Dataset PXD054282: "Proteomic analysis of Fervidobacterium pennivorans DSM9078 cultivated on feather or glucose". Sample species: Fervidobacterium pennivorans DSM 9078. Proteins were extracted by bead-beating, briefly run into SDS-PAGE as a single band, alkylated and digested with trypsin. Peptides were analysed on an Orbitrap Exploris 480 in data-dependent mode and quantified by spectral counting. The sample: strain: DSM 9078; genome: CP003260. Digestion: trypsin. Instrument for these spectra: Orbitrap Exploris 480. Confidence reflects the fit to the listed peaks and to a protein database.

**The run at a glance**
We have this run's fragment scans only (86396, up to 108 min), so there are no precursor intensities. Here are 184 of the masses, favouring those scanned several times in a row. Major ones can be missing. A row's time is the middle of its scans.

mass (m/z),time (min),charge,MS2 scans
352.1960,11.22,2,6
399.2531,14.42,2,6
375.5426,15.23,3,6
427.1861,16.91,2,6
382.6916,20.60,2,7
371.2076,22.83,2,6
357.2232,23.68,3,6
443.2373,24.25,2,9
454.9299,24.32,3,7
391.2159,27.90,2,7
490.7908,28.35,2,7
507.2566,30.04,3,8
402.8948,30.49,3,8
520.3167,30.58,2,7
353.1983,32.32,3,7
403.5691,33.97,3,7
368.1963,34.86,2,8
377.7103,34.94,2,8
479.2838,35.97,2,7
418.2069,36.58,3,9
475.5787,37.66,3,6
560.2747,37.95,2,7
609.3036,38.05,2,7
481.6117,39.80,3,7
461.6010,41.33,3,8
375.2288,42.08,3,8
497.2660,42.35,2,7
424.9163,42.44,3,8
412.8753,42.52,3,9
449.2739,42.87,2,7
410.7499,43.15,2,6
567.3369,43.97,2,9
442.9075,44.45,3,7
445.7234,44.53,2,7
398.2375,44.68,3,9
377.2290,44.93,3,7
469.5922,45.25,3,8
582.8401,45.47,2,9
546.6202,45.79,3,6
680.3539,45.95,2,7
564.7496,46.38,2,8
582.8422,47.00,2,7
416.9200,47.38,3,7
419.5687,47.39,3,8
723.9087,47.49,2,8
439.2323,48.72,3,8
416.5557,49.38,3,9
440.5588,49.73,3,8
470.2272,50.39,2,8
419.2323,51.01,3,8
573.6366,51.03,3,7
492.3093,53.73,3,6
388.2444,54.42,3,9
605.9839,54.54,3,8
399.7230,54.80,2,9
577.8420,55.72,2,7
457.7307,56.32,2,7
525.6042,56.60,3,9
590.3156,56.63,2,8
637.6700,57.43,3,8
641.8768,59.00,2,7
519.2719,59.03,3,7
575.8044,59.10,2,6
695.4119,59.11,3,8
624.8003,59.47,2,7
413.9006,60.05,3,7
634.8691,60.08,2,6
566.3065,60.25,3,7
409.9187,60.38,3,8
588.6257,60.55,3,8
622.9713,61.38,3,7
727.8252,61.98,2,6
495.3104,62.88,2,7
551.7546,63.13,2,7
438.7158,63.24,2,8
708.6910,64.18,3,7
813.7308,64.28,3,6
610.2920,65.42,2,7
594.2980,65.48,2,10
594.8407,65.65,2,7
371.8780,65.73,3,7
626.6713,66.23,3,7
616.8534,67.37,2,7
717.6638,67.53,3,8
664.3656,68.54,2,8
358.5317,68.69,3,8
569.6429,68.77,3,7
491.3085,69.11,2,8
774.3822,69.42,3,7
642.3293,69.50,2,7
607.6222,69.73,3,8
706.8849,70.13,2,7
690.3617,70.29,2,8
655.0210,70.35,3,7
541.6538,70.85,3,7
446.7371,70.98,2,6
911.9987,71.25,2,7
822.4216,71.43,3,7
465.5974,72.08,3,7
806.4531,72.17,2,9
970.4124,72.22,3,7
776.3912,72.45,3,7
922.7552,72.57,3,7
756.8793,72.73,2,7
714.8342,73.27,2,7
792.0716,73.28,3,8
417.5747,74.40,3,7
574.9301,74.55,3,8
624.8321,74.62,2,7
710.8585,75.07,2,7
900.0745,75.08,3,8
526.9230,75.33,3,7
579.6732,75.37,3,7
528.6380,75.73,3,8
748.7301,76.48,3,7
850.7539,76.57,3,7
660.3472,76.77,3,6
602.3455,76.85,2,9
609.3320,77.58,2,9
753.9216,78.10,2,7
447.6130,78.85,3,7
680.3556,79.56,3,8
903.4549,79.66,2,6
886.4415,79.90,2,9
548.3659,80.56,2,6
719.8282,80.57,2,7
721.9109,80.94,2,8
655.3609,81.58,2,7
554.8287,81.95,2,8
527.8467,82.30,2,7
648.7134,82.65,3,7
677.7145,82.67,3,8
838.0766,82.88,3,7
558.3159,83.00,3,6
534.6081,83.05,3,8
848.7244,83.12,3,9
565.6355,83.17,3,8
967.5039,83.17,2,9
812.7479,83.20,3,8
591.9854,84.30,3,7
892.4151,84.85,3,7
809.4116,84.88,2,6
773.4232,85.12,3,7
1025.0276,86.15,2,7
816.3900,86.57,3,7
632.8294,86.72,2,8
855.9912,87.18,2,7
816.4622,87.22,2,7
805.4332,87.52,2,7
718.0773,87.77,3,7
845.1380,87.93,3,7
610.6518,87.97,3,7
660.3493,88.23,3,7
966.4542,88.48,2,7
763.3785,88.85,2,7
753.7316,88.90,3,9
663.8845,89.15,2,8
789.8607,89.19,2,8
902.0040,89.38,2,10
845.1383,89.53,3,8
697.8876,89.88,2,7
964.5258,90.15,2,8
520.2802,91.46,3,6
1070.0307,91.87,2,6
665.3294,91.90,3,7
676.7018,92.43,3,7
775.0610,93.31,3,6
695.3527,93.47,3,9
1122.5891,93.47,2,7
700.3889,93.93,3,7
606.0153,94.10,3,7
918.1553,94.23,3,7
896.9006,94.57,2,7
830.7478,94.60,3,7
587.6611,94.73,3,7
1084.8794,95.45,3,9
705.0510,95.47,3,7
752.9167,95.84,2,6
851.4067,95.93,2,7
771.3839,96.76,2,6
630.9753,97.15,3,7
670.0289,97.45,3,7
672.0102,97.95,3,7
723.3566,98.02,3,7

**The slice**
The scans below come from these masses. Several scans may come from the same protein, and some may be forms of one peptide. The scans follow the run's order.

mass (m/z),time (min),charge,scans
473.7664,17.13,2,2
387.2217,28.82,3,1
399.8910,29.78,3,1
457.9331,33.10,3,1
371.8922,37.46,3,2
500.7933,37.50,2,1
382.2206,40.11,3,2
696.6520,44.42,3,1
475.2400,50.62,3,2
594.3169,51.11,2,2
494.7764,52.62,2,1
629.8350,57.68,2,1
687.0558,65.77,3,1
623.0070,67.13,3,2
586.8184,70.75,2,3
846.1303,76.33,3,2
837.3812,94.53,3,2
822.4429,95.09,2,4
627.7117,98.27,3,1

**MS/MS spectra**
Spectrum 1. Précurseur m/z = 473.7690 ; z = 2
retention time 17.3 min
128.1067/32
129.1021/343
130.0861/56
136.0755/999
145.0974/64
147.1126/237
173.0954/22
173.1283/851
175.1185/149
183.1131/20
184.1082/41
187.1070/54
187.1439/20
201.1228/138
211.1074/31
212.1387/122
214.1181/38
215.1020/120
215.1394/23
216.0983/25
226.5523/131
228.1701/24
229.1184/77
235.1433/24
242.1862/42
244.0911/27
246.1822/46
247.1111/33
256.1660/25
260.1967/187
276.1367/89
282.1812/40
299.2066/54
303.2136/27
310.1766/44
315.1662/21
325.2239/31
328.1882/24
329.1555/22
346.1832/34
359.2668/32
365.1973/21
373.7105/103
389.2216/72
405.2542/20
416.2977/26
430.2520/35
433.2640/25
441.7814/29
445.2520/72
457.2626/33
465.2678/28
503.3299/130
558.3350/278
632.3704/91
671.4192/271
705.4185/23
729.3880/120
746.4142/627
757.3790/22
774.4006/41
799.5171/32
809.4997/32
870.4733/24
Identified fragments:
175.12  y1
303.21  y2
416.30  y3
503.33  y4
632.37  y5
746.41  y6
373.71  y6++
430.25  y7++
201.12  b2
315.17  b3
729.39  y6-NH3
365.20  y6-NH3++
183.11  b2-H2O
173.13  a2
ID: SINESLKR, 0.99
From: Oxidoreductase, aryl-alcohol dehydrogenase like protein (Ferpe_1197, H9UCP2)
Probably mixed in: M[+15.9949]KIIVNGR (2+, m/z 473.78): b2 276.14, y3 346.18, b3 389.22, y4 445.25, y5 558.34, y6 671.42, y7 799.52

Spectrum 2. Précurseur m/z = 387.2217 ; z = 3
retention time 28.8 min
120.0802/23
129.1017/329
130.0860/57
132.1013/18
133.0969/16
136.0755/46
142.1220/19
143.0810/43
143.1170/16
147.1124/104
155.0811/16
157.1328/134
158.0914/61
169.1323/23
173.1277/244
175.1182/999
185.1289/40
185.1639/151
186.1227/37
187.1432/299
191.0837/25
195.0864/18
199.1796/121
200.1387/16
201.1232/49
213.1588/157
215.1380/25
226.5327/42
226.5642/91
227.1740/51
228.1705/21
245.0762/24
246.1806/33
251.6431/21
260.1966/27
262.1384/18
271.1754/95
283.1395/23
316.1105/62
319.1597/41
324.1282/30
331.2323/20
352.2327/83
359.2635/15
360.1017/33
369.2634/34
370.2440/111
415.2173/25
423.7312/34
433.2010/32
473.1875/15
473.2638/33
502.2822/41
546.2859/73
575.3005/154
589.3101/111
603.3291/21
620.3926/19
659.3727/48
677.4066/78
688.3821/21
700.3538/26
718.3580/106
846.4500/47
Identified fragments:
147.11  y1
246.18  y2
359.26  y3
603.33  y5
718.36  y6
846.45  y7
423.73  y7++
473.26  y8++
215.14  b2
129.10  y1-H2O
130.09  y1-NH3
228.17  y2-H2O
700.35  y6-H2O
415.22  y7-NH3++
187.14  a2
ID: TIVKDEDLVK, 0.90
From: Oxidoreductase, aryl-alcohol dehydrogenase like protein (Ferpe_1197, H9UCP2)

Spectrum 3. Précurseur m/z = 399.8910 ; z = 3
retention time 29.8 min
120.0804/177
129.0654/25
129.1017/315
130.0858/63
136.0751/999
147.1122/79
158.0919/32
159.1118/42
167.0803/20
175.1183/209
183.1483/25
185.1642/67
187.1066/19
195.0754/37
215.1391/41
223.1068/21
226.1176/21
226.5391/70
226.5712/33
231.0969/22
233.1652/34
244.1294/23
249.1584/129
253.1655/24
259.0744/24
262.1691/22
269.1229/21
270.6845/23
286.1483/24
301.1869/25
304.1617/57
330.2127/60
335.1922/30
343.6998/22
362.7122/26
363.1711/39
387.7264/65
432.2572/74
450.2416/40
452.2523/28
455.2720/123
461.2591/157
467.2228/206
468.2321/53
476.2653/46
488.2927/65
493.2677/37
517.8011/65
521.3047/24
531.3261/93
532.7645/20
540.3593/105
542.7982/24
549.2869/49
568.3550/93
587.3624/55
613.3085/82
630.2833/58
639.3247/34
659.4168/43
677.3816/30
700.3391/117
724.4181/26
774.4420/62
Identified fragments:
175.12  y1
304.16  y2
432.26  y3
531.33  y4
659.42  y5
330.21  y5++
774.44  y6
387.73  y6++
461.26  y7++
517.80  y8++
158.09  y1-NH3
286.15  y2-H2O
452.25  y7-H2O++
249.16  a2
244.13  int(DK)
120.08  imm(F)
136.08  imm(Y)
ID: YLFDKVKER, 0.99
From: Oxidoreductase, aryl-alcohol dehydrogenase like protein (Ferpe_1197, H9UCP2)

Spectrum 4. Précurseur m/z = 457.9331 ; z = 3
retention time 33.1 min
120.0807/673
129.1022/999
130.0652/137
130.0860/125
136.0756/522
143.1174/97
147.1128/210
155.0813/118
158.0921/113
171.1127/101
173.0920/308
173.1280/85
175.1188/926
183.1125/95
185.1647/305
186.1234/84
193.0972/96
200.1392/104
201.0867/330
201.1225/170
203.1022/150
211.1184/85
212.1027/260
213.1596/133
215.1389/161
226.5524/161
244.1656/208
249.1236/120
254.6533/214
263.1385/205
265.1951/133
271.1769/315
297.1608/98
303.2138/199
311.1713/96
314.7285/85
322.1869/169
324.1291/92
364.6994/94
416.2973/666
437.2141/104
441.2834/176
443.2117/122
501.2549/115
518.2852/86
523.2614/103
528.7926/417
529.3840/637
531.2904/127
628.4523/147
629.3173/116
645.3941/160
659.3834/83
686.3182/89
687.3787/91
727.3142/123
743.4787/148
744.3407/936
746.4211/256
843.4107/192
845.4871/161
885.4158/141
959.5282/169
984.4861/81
Identified fragments:
175.12  y1
303.21  y2
416.30  y3
529.38  y4
265.20  y4++
628.45  y5
314.73  y5++
743.48  y6
501.25  b4
629.32  b5
744.34  b6
843.41  b7
158.09  y1-NH3
200.14  y3-NH3++
211.12  b2-NH3
727.31  b6-NH3
ID: ARWSQDVILKR, 0.99
From: Oxidoreductase, aryl-alcohol dehydrogenase like protein (Ferpe_1197, H9UCP2)

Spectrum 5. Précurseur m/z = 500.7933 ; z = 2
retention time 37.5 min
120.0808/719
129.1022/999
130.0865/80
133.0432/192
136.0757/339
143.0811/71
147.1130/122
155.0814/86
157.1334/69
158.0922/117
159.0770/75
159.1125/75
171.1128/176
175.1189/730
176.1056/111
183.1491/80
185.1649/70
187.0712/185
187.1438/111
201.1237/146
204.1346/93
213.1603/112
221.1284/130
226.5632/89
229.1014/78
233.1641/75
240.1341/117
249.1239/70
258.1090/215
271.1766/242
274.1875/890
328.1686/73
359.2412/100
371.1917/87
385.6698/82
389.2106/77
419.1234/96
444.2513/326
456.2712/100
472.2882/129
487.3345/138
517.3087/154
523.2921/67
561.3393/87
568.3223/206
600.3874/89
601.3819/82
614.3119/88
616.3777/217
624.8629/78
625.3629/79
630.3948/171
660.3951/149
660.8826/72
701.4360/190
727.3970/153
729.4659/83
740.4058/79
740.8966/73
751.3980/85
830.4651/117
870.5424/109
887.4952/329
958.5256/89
Identified fragments:
175.12  y1
274.19  y2
389.21  y3
517.31  y4
630.39  y5
701.44  y6
830.47  y7
887.50  y8
444.25  y8++
171.11  b2
371.19  b4
727.40  b7
158.09  y1-NH3
258.11  int(GEA)
ID: IGEALKDVR, 0.99
From: Oxidoreductase, aryl-alcohol dehydrogenase like protein (Ferpe_1197, H9UCP2)

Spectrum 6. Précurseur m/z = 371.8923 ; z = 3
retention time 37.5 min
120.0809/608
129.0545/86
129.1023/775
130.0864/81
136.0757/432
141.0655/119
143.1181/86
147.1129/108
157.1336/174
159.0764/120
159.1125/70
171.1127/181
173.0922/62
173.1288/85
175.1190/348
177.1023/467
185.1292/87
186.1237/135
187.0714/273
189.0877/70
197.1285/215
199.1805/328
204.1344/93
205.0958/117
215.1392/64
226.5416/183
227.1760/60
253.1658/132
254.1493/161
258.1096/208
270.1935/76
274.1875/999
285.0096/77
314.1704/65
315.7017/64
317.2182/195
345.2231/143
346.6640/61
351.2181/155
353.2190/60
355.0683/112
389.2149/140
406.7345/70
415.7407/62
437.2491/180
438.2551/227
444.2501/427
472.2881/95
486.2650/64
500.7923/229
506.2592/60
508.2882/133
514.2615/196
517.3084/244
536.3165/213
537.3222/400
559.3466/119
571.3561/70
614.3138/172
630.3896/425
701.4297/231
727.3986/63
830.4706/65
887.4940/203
Relative to scan 5, this peptide measures about 113.08 Da heavier. Shared peaks include that scan's y2, y3, y4, y5, y6, y7, y8 and y8++.
Identified fragments:
175.12  y1
274.19  y2
389.21  y3
517.31  y4
630.39  y5
315.70  y5++
701.43  y6
351.22  y6++
830.47  y7
415.74  y7++
887.49  y8
444.25  y8++
500.79  y9++
227.18  b2
406.73  y7-H2O++
199.18  a2
258.11  int(GEA)
314.17  int(EAL)
ID: IIGEALKDVR, 0.99
From: Oxidoreductase, aryl-alcohol dehydrogenase like protein (Ferpe_1197, H9UCP2)

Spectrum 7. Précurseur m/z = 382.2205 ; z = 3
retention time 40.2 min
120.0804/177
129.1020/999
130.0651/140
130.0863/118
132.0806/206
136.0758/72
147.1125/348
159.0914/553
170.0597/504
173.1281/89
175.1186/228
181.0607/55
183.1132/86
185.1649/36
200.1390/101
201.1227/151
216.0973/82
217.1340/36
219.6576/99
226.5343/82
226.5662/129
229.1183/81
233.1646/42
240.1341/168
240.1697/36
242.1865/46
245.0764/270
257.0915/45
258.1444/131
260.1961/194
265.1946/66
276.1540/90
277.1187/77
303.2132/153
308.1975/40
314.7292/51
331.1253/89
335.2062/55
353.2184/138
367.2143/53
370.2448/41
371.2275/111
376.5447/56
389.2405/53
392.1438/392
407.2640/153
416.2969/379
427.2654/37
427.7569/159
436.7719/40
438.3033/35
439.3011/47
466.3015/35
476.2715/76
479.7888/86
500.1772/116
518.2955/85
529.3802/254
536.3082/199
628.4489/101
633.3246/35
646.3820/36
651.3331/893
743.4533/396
Relative to scan 4, this peptide measures about 227.14 Da lighter. Shared peaks include that scan's y1, y2, y3, y4, y4++, y5 and y5++.
Identified fragments:
175.12  y1
303.21  y2
416.30  y3
529.38  y4
265.19  y4++
628.45  y5
314.73  y5++
479.79  y8++
200.14  y3-NH3++
427.27  y7-H2O++
427.76  y7-NH3++
500.18  b4-NH3
376.54  prec-NH3+++
331.13  int(SQD)
159.09  imm(W)
ID: WSQDVILKR, 0.99
From: Oxidoreductase, aryl-alcohol dehydrogenase like protein (Ferpe_1197, H9UCP2)

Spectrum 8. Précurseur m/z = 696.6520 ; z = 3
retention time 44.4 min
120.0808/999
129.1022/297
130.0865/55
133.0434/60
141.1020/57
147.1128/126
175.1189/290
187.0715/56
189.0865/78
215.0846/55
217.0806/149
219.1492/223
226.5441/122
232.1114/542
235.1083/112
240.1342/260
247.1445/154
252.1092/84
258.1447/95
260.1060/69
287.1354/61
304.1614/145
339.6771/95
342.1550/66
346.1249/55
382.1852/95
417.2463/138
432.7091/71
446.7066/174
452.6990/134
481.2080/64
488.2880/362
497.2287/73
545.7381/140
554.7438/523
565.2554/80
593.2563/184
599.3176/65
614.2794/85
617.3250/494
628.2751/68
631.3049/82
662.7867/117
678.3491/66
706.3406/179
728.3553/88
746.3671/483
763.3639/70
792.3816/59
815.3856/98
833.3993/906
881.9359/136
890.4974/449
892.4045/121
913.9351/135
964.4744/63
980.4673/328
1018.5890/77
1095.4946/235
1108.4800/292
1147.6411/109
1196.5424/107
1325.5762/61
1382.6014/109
Identified fragments:
175.12  y1
304.16  y2
417.25  y3
617.33  y5
746.37  y6
833.40  y7
980.47  y8
1095.49  y9
1196.54  y10
1325.58  y11
1382.60  y12
342.16  b3
593.26  b5
706.34  b6
763.36  b7
382.19  b7++
892.40  b8
446.71  b8++
497.23  b9++
1108.48  b10
554.74  b10++
628.28  b11++
287.14  y2-NH3
599.32  y5-H2O
728.36  y6-H2O
815.39  y7-H2O
545.74  b10-H2O++
662.79  b12-H2O++
678.35  a6
187.07  int(GE)
189.09  int(TD-CO)
217.08  int(TD)
235.11  int(FS)
252.11  int(HN)
346.12  int(ETD)
120.08  imm(F)
ID: FGHNHLGETDFSEEAIER, 0.99
From: Oxidoreductase, aryl-alcohol dehydrogenase like protein (Ferpe_1197, H9UCP2)

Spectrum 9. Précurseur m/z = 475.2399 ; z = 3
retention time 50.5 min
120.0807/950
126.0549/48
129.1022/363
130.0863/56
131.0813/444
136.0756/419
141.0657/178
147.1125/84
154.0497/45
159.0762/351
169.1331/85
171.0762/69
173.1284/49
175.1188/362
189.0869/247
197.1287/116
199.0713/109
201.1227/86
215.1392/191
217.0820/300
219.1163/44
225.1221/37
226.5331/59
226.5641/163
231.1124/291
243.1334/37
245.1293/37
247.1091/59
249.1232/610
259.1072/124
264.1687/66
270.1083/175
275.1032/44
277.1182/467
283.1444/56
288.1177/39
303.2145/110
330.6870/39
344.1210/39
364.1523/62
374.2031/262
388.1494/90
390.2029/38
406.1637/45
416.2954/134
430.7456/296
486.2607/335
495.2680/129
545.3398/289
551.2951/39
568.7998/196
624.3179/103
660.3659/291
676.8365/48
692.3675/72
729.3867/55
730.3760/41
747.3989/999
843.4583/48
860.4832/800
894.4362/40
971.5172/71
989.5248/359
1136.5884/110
Identified fragments:
175.12  y1
303.21  y2
416.30  y3
545.34  y4
660.37  y5
330.69  y5++
747.40  y6
374.20  y6++
860.48  y7
430.75  y7++
989.52  y8
495.27  y8++
1136.59  y9
568.80  y9++
676.84  y11++
159.08  b2
288.12  b3
264.17  y4-H2O++
729.39  y6-H2O
730.38  y6-NH3
843.46  y7-NH3
971.52  y8-H2O
486.26  y8-H2O++
624.32  y10-H2O++
141.07  b2-H2O
270.11  b3-H2O
131.08  a2
173.13  int(LS-CO)
189.09  int(SE-CO)
199.07  int(SE-H2O)
201.12  int(LS)
215.14  int(EL-CO)
217.08  int(SE)
225.12  int(EL-H2O)
243.13  int(EL)
249.12  int(EF-CO)
259.11  int(EF-H2O)
277.12  int(EF)
364.15  int(SEF)
388.15  int(EFE-H2O)
390.20  int(FEL)
406.16  int(EFE)
120.08  imm(F)
ID: ASEFELSDELKR, 0.99
From: Oxidoreductase, aryl-alcohol dehydrogenase like protein (Ferpe_1197, H9UCP2)

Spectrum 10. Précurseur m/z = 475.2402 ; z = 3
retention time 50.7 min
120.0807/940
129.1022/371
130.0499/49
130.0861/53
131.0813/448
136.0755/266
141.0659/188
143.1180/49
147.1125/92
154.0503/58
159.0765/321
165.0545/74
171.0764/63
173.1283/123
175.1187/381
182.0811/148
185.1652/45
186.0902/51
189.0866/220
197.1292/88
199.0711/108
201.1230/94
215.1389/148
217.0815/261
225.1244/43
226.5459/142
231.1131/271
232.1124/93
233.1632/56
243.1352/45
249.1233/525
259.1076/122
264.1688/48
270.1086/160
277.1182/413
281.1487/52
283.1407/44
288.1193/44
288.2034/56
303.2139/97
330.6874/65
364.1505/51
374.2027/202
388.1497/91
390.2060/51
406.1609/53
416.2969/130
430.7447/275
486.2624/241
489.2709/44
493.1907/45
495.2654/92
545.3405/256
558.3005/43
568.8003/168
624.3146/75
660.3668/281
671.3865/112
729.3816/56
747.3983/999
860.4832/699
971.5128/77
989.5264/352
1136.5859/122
Same precursor as scan 9 and at about the same time. Shared peaks include scan 9's y6, y6++, y7, y7++, y8, y8++, y9 and y9++.
Identified fragments:
175.12  y1
303.21  y2
416.30  y3
545.34  y4
660.37  y5
330.69  y5++
747.40  y6
374.20  y6++
860.48  y7
430.74  y7++
989.53  y8
495.27  y8++
1136.59  y9
568.80  y9++
159.08  b2
288.12  b3
264.17  y4-H2O++
729.38  y6-H2O
971.51  y8-H2O
486.26  y8-H2O++
624.31  y10-H2O++
141.07  b2-H2O
270.11  b3-H2O
131.08  a2
173.13  int(LS-CO)
189.09  int(SE-CO)
199.07  int(SE-H2O)
201.12  int(LS)
215.14  int(EL-CO)
217.08  int(SE)
225.12  int(EL-H2O)
243.14  int(EL)
249.12  int(EF-CO)
259.11  int(EF-H2O)
277.12  int(EF)
364.15  int(SEF)
388.15  int(EFE-H2O)
406.16  int(EFE)
493.19  int(SEFE)
120.08  imm(F)
ID: ASEFELSDELKR, 0.99
From: Oxidoreductase, aryl-alcohol dehydrogenase like protein (Ferpe_1197, H9UCP2)

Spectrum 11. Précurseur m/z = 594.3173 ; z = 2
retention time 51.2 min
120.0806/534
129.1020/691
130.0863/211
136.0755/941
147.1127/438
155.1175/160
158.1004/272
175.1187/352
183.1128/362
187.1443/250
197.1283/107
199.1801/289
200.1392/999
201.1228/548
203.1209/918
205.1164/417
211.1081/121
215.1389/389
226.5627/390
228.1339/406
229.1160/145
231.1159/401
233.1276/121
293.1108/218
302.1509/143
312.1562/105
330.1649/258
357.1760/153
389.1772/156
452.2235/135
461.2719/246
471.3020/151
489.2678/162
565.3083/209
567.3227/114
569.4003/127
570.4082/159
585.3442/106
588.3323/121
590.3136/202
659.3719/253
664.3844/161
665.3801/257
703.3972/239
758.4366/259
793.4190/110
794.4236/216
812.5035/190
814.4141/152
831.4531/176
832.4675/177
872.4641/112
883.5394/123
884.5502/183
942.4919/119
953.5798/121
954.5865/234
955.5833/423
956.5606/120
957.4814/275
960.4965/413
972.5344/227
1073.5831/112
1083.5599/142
Identified fragments:
147.11  y1
461.27  y4
590.31  y5
703.40  y6
831.45  y7
960.50  y8
1073.58  y9
228.13  b2
357.18  b3
129.10  y1-H2O
130.09  y1-NH3
942.49  y8-H2O
211.11  b2-NH3
200.14  a2
ID: NLEQLESNIK, 0.99
From: Oxidoreductase, aryl-alcohol dehydrogenase like protein (Ferpe_1197, H9UCP2)
Probably mixed in: ITDVVAVGDAVK (2+, m/z 593.84): b2 215.14, b3 330.16, y5 489.27, y6 588.33, y7 659.37, y8 758.44, y10 972.53

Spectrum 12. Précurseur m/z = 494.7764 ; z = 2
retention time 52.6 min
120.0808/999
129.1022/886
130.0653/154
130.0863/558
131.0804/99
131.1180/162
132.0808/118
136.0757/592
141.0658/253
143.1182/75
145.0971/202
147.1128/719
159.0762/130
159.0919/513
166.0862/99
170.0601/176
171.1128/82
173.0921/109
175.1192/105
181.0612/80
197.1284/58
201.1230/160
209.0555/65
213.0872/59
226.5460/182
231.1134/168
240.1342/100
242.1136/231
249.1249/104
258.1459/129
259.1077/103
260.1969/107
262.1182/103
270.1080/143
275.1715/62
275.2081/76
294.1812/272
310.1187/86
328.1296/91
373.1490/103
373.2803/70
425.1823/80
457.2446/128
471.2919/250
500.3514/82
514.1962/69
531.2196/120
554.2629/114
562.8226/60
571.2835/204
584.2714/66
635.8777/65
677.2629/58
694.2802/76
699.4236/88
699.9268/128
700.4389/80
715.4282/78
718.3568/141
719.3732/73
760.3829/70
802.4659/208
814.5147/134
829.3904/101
Against scan 7, this peptide measures about 156.10 Da lighter. Shifted by that mass: that scan's y2 to 147.11 (y1 here), y3 to 260.20 (y2 here), y4 to 373.28 (y3 here).
Identified fragments:
147.11  y1
260.20  y2
373.28  y3
715.43  y6
802.47  y7
129.10  y1-H2O
130.09  y1-NH3
159.09  imm(W)
ID: WSQDVILK, 0.99
From: Oxidoreductase, aryl-alcohol dehydrogenase like protein (Ferpe_1197, H9UCP2)

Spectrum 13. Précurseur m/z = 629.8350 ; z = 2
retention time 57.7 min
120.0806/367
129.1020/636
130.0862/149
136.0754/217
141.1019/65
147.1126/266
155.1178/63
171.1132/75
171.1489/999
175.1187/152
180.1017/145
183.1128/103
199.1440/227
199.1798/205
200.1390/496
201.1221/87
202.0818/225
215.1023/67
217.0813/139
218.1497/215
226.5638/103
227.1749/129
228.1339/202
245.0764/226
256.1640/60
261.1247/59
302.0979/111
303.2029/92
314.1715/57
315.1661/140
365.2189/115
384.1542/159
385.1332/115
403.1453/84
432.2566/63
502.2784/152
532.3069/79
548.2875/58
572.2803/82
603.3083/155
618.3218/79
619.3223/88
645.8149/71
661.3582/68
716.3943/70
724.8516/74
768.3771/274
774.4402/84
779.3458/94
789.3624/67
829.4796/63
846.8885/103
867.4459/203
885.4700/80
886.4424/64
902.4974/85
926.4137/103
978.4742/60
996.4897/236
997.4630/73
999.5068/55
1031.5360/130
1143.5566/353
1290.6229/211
Compared with scan 11, the neutral mass is about 71.04 Da heavier. The peaks in common include scan 11's b2. Shifted by that mass: that scan's y1 to 218.15 (y2 here), y4 to 532.31 (y5 here), y5 to 661.36 (y6 here), y6 to 774.44 (y7 here), y7 to 902.50 (y8 here).
Identified fragments:
218.15  y2
532.31  y5
661.36  y6
774.44  y7
902.50  y8
1031.54  y9
228.13  b2
201.12  y2-NH3
885.47  y8-NH3
200.14  a2
ID: NLEQLESNIKA, 0.95
From: Oxidoreductase, aryl-alcohol dehydrogenase like protein (Ferpe_1197, H9UCP2)

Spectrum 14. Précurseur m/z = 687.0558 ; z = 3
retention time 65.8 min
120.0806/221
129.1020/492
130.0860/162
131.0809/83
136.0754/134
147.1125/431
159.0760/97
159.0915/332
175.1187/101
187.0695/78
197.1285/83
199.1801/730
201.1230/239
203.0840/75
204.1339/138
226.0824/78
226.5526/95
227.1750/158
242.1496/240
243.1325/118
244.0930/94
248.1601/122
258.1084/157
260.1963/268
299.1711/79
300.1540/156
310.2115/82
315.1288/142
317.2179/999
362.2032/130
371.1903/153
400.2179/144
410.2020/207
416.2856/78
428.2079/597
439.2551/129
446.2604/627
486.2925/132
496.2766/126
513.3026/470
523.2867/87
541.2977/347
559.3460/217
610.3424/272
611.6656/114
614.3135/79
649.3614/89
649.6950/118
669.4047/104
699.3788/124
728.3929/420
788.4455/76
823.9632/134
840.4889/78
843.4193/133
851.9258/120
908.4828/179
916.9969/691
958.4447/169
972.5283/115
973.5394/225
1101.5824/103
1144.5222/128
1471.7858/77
Against scan 6, the neutral mass is about 945.49 Da heavier. The peaks in common include scan 6's b2. Moved by the same mass, divided by the ion's charge: that scan's y5++ to 788.45 (y13++ here), y6++ to 823.96 (y14++ here), y8++ to 917.00 (y16++ here), y9++ to 973.54 (y17++ here).
Identified fragments:
147.11  y1
248.16  y2
362.20  y3
610.34  y10++
788.45  y13++
823.96  y14++
917.00  y16++
611.67  y16+++
973.54  y17++
649.36  y17+++
227.18  b2
840.49  b8
129.10  y1-H2O
130.09  y1-NH3
908.48  y16-NH3++
199.18  a2
258.11  int(GEA)
300.15  int(IGE)
371.19  int(IGEA)
120.08  imm(F)
649.70  y17+++ 13C
ID: IIGEALKDVRENVFINTK, 0.90
From: Oxidoreductase, aryl-alcohol dehydrogenase like protein (Ferpe_1197, H9UCP2)

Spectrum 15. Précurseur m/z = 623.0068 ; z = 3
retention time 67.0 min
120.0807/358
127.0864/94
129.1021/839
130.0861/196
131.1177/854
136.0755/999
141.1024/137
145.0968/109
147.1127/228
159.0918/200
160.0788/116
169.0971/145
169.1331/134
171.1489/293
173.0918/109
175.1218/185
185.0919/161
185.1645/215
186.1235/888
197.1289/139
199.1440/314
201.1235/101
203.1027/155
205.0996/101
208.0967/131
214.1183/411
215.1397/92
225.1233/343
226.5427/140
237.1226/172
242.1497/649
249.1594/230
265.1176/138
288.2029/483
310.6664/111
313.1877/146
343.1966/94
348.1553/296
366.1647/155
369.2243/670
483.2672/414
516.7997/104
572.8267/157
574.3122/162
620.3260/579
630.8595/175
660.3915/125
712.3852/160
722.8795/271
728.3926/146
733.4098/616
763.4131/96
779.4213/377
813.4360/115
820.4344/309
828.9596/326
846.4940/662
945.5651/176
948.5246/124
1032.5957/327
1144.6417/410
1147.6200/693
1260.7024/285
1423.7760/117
Identified fragments:
369.22  y3
483.27  y4
620.33  y5
310.67  y5++
733.41  y6
846.49  y7
945.57  y8
1032.60  y9
516.80  y9++
1147.62  y10
574.31  y10++
1260.70  y11
630.86  y11++
1423.78  y12
712.39  y12++
813.44  y14++
242.15  b2
343.20  b3
225.12  b2-NH3
185.09  int(TT-H2O)
203.10  int(TT)
237.12  int(TY-CO)
265.12  int(TY)
348.16  int(TTY-H2O)
366.16  int(TTY)
136.08  imm(Y)
ID: LQTTYIDSVILHNPPR, 0.99
From: Oxidoreductase, aryl-alcohol dehydrogenase like protein (Ferpe_1197, H9UCP2)

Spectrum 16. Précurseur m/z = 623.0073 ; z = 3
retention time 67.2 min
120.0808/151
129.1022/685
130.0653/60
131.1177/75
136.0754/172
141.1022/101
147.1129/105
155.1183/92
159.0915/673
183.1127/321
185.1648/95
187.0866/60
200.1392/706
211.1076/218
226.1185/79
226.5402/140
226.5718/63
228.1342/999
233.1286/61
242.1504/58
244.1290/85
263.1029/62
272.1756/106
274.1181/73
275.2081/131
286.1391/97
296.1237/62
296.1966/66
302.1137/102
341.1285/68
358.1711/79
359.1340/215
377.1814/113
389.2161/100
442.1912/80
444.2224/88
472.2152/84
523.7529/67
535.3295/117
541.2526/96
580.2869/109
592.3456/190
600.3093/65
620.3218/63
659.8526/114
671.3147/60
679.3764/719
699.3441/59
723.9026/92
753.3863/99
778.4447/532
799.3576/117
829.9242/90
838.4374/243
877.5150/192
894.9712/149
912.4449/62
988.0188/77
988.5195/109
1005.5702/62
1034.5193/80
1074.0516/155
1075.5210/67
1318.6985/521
Identified fragments:
272.18  y2
620.32  y5
242.15  b2
838.44  b15-NH3++
136.08  imm(Y)
ID: LQTTYIDSVILHNPPR, 0.60
From: Oxidoreductase, aryl-alcohol dehydrogenase like protein (Ferpe_1197, H9UCP2), if the peptide is right

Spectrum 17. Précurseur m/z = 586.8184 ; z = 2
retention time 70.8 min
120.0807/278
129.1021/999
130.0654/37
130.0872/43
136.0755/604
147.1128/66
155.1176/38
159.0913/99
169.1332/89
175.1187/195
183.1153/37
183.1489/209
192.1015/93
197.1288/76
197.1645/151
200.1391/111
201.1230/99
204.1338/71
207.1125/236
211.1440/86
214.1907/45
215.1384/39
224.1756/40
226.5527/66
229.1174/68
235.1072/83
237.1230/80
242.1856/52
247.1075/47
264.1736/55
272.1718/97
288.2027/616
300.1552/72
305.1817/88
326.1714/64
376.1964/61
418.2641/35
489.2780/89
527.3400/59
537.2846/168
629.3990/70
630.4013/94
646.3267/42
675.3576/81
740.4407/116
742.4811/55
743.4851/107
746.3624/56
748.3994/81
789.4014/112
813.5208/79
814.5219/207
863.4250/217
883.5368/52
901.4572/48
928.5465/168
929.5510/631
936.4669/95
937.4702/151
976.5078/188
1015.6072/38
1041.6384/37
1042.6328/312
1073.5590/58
Identified fragments:
147.11  y1
204.13  y2
305.18  y3
418.26  y4
748.40  y7
863.43  y8
976.51  y9
1073.56  y10
537.28  y10++
197.13  b2
129.10  y1-H2O
130.09  y1-NH3
169.13  a2
159.09  imm(W)
ID: VPLDSGWLTGK, 0.90
From: Oxidoreductase, aryl-alcohol dehydrogenase like protein (Ferpe_1197, H9UCP2)
Probably mixed in: KIDALILDLR (2+, m/z 585.37): y1 175.12, b2 242.19, y2 288.20, y5 629.40, y6 742.48, y7 813.52, y8 928.55

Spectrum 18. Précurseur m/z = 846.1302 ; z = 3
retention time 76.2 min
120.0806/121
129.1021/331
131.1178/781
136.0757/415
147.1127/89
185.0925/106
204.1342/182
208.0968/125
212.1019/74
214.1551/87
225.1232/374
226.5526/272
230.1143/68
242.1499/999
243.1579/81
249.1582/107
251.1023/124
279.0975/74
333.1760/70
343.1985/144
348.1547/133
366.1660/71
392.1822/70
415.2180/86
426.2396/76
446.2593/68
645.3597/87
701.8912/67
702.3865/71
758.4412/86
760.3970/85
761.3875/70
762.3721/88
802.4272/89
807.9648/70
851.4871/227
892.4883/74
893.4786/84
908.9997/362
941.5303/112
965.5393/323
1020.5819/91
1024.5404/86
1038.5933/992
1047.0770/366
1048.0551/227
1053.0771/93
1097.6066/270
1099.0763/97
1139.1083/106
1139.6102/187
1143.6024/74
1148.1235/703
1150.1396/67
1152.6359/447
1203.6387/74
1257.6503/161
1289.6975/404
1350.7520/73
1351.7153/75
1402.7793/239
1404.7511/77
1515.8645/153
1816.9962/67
Relative to scan 15, this peptide measures about 669.37 Da heavier. Recurring here: that scan's b2 and b3. Shifted by that mass, divided by the ion's charge: scan 15's y3 to 1038.59 (y9 here), y4 to 1152.64 (y10 here), y5 to 1289.70 (y11 here), y5++ to 645.36 (y11++ here), y6 to 1402.78 (y12 here).
Identified fragments:
147.11  y1
204.13  y2
333.18  y3
446.26  y4
941.53  y8
1038.59  y9
1152.64  y10
1289.70  y11
645.36  y11++
1402.78  y12
701.89  y12++
1515.86  y13
758.44  y13++
807.96  y14++
851.49  y15++
1817.00  y16
909.00  y16++
965.54  y17++
1047.08  y18++
1097.61  y19++
1148.12  y20++
242.15  b2
343.20  b3
129.10  y1-H2O
1020.58  y9-H2O
1139.11  y20-H2O++
1139.61  y20-NH3++
1203.64  y21-NH3++
225.12  b2-NH3
426.24  b4-H2O
702.39  b6-H2O
214.16  a2
212.10  int(NP)
230.11  int(QT)
348.15  int(TTY-H2O)
366.17  int(TTY)
392.18  int(YID)
415.22  int(IDSV)
136.08  imm(Y)
ID: LQTTYIDSVILHNPPREILEGK, 0.99
From: Oxidoreductase, aryl-alcohol dehydrogenase like protein (Ferpe_1197, H9UCP2)

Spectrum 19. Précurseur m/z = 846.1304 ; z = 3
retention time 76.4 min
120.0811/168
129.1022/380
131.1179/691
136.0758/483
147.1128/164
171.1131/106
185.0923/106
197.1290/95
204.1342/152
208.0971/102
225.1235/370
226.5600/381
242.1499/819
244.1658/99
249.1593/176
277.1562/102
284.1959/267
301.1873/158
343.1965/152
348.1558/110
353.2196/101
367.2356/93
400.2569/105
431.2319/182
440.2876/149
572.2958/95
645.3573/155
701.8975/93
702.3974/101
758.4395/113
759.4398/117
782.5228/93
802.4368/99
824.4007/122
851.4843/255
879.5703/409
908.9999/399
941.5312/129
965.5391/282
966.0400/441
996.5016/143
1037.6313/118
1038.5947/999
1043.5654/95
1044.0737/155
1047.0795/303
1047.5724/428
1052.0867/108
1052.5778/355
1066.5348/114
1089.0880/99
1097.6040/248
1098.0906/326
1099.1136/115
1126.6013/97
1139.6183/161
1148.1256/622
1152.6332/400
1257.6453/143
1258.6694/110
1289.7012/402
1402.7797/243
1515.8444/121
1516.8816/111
Same precursor as scan 18 and at about the same time. The peaks in common include scan 18's y13, y13++, y15++, y16++, y17++, y18++, y19++ and y20++.
Identified fragments:
147.11  y1
204.13  y2
941.53  y8
1038.59  y9
1152.63  y10
1289.70  y11
645.36  y11++
1402.78  y12
701.90  y12++
1515.84  y13
758.44  y13++
851.48  y15++
909.00  y16++
965.54  y17++
1047.08  y18++
1097.60  y19++
1148.13  y20++
242.15  b2
343.20  b3
129.10  y1-H2O
1089.09  y19-NH3++
1139.62  y20-NH3++
225.12  b2-NH3
249.16  int(YI-CO)
277.16  int(YI)
136.08  imm(Y)
702.40  y12++ 13C
966.04  y17++ 13C
1047.57  y18++ 13C
ID: LQTTYIDSVILHNPPREILEGK, 0.99
From: Oxidoreductase, aryl-alcohol dehydrogenase like protein (Ferpe_1197, H9UCP2)
Probably mixed in: LGIM[+15.9949]PPVRDSGDLEGTPGIVIVGPK (3+, m/z 845.13): b2 171.11, y2 244.17, b3 284.20, y3 301.19, y4 400.26, b4 431.23, y9 879.57, y11 1037.63

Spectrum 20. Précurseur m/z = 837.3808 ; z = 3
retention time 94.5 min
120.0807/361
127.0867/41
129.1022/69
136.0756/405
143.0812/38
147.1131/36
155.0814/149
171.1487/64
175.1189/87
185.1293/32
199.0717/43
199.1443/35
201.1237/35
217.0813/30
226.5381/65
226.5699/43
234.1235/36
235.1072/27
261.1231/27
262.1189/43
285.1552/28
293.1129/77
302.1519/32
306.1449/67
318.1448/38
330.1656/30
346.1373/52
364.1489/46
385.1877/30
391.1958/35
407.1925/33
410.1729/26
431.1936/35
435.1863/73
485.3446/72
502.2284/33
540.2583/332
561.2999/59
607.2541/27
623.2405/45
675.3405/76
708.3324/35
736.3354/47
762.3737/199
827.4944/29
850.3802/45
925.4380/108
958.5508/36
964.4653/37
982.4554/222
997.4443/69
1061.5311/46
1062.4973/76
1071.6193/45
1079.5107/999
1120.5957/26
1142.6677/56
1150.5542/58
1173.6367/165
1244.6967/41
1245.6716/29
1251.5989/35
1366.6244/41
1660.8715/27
Identified fragments:
175.12  y1
391.20  y3
561.30  y5
675.34  y6
762.37  y7
925.44  y8
982.46  y9
1079.51  y10
540.26  y10++
1150.55  y11
1251.60  y12
1366.62  y13
143.08  b2
306.14  b3
435.19  b4
623.24  b6
736.34  b7
850.38  b8
997.44  b9
1062.50  y10-NH3
407.19  a4
127.09  int(PG-CO)
155.08  int(PG)
199.07  int(DT-H2O)
201.12  int(LS)
217.08  int(DT)
234.12  int(NF-CO)
235.11  int(AY)
262.12  int(NF)
285.16  int(GIN)
293.11  int(YE)
302.15  int(MGI)
318.14  int(PGY)
330.17  int(LSE)
346.14  int(AYE-H2O)
364.15  int(AYE)
410.17  int(FFD)
431.19  int(EMGI)
120.08  imm(F)
136.08  imm(Y)
ID: AAYEMGINFFDTAPGYSNGLSER, 0.99
From: Oxidoreductase, aryl-alcohol dehydrogenase like protein (Ferpe_1197, H9UCP2)

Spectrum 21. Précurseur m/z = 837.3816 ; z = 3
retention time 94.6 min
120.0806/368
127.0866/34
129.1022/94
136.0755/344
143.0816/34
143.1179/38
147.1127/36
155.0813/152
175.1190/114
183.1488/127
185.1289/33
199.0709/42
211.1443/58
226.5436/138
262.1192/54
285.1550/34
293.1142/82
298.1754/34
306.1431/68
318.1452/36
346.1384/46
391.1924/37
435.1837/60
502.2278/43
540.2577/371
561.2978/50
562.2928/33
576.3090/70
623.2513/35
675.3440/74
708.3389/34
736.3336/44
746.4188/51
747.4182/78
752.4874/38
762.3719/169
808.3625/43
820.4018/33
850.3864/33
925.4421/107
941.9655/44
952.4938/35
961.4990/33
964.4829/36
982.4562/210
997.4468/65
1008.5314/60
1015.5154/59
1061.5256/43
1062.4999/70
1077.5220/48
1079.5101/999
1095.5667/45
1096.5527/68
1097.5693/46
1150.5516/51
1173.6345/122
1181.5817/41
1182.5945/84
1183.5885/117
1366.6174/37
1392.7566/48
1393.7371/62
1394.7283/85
Same precursor as scan 20 and at about the same time. Recurring here: scan 20's y6, y7, y8, y9, y10, y10++, y11 and y13.
Identified fragments:
175.12  y1
391.19  y3
561.30  y5
675.34  y6
762.37  y7
925.44  y8
982.46  y9
1079.51  y10
540.26  y10++
1150.55  y11
1366.62  y13
143.08  b2
306.14  b3
435.18  b4
623.25  b6
736.33  b7
850.39  b8
997.45  b9
1062.50  y10-NH3
708.34  a7
127.09  int(PG-CO)
155.08  int(PG)
262.12  int(NF)
285.16  int(GIN)
293.11  int(YE)
318.15  int(PGY)
120.08  imm(F)
136.08  imm(Y)
ID: AAYEMGINFFDTAPGYSNGLSER, 0.99
From: Oxidoreductase, aryl-alcohol dehydrogenase like protein (Ferpe_1197, H9UCP2)

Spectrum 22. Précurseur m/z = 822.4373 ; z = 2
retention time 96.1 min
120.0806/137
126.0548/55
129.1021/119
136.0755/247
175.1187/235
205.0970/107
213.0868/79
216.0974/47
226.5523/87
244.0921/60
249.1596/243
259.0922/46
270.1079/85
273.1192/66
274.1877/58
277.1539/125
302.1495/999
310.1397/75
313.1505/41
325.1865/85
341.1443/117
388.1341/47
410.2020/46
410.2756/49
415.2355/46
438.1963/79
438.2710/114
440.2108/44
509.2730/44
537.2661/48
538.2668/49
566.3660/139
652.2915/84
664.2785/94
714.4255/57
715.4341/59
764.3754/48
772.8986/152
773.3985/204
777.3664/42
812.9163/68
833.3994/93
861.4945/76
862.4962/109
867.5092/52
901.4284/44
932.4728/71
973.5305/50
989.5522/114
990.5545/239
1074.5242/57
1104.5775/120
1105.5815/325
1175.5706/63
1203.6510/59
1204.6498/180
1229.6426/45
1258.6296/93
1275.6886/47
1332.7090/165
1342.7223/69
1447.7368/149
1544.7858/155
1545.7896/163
Identified fragments:
205.10  y1
302.15  y2
415.24  y3
867.51  y7
277.15  b2
664.28  b5
777.37  b6
1229.64  b10
1342.72  b11
249.16  a2
325.19  int(PLN)
388.13  int(EEE)
438.27  int(PLNL)
136.08  imm(Y)
ID: LYEEEIKPLNLPW, 0.99
From: Oxidoreductase, aryl-alcohol dehydrogenase like protein (Ferpe_1197, H9UCP2)

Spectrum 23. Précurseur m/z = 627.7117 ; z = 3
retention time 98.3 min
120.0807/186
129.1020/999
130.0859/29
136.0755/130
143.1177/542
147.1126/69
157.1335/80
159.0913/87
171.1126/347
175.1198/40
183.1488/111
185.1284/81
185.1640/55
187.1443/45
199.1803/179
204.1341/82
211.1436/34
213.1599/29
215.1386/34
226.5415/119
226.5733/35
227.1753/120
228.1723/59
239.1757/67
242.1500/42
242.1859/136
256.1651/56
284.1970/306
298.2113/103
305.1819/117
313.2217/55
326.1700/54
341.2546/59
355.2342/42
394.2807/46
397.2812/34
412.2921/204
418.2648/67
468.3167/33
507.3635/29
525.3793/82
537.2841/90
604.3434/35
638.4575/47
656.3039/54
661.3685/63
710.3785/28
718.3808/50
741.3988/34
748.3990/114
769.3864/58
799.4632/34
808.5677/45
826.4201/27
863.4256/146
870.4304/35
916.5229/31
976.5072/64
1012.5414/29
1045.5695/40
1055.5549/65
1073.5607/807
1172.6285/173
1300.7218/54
Against scan 17, this peptide measures about 708.49 Da heavier. Shared peaks include that scan's y2, y3, y4, y7, y8, y9, y10 and y10++.
Identified fragments:
147.11  y1
204.13  y2
305.18  y3
418.26  y4
604.34  y5
661.37  y6
748.40  y7
863.43  y8
976.51  y9
1073.56  y10
537.28  y10++
1172.63  y11
1300.72  y12
799.46  y15++
171.11  b2
284.20  b3
397.28  b4
468.32  b5
808.57  b8
129.10  y1-H2O
130.09  y1-NH3
1055.55  y10-H2O
143.12  a2
157.13  int(LA-CO)
183.15  int(PL-CO)
185.13  int(LA)
187.14  int(LT-CO)
199.18  int(IL-CO)
211.14  int(PL)
215.14  int(LT)
227.18  int(IL)
228.17  int(KV)
242.19  int(IK)
298.21  int(LLA)
313.22  int(AIK)
326.17  int(PLD)
341.25  int(IKV)
412.29  int(AIKV)
656.30  int(PLDSGW)
159.09  imm(W)
ID: GILLAIKVPLDSGWLTGK, 0.99
From: Oxidoreductase, aryl-alcohol dehydrogenase like protein (Ferpe_1197, H9UCP2)

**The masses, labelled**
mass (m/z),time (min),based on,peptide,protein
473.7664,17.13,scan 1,SINESLKR,"Oxidoreductase, aryl-alcohol dehydrogenase like protein (H9UCP2)"
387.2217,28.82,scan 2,TIVKDEDLVK,"Oxidoreductase, aryl-alcohol dehydrogenase like protein (H9UCP2)"
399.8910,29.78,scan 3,YLFDKVKER,"Oxidoreductase, aryl-alcohol dehydrogenase like protein (H9UCP2)"
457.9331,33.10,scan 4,ARWSQDVILKR,"Oxidoreductase, aryl-alcohol dehydrogenase like protein (H9UCP2)"
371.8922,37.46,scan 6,IIGEALKDVR,"Oxidoreductase, aryl-alcohol dehydrogenase like protein (H9UCP2)"
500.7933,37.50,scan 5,IGEALKDVR,"Oxidoreductase, aryl-alcohol dehydrogenase like protein (H9UCP2)"
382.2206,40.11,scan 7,WSQDVILKR,"Oxidoreductase, aryl-alcohol dehydrogenase like protein (H9UCP2)"
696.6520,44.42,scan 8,FGHNHLGETDFSEEAIER,"Oxidoreductase, aryl-alcohol dehydrogenase like protein (H9UCP2)"
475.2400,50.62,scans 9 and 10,ASEFELSDELKR,"Oxidoreductase, aryl-alcohol dehydrogenase like protein (H9UCP2)"
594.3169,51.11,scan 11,NLEQLESNIK,"Oxidoreductase, aryl-alcohol dehydrogenase like protein (H9UCP2)"
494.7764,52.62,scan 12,WSQDVILK,"Oxidoreductase, aryl-alcohol dehydrogenase like protein (H9UCP2)"
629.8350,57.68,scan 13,NLEQLESNIKA,"Oxidoreductase, aryl-alcohol dehydrogenase like protein (H9UCP2)"
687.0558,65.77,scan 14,IIGEALKDVRENVFINTK,"Oxidoreductase, aryl-alcohol dehydrogenase like protein (H9UCP2)"
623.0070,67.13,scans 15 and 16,LQTTYIDSVILHNPPR,"Oxidoreductase, aryl-alcohol dehydrogenase like protein (H9UCP2)"
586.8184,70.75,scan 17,VPLDSGWLTGK,"Oxidoreductase, aryl-alcohol dehydrogenase like protein (H9UCP2)"
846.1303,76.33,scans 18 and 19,LQTTYIDSVILHNPPREILEGK,"Oxidoreductase, aryl-alcohol dehydrogenase like protein (H9UCP2)"
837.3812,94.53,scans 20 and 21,AAYEMGINFFDTAPGYSNGLSER,"Oxidoreductase, aryl-alcohol dehydrogenase like protein (H9UCP2)"
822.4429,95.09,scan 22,LYEEEIKPLNLPW,"Oxidoreductase, aryl-alcohol dehydrogenase like protein (H9UCP2)"
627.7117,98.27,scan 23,GILLAIKVPLDSGWLTGK,"Oxidoreductase, aryl-alcohol dehydrogenase like protein (H9UCP2)"

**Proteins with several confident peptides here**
- Scans 1, 2, 3, 4, 5, 6, 7, 8, 9, 10, 11, 12, 13, 14, 15, 17, 18, 19, 20, 21, 22 and 23: 19 peptides of Oxidoreductase, aryl-alcohol dehydrogenase like protein (Ferpe_1197, H9UCP2). These scans cover residues 42-130, 184-210, 222-232, 241-250, 271-292 and 297-309 of its 309 residues. Scan 16 may belong here too.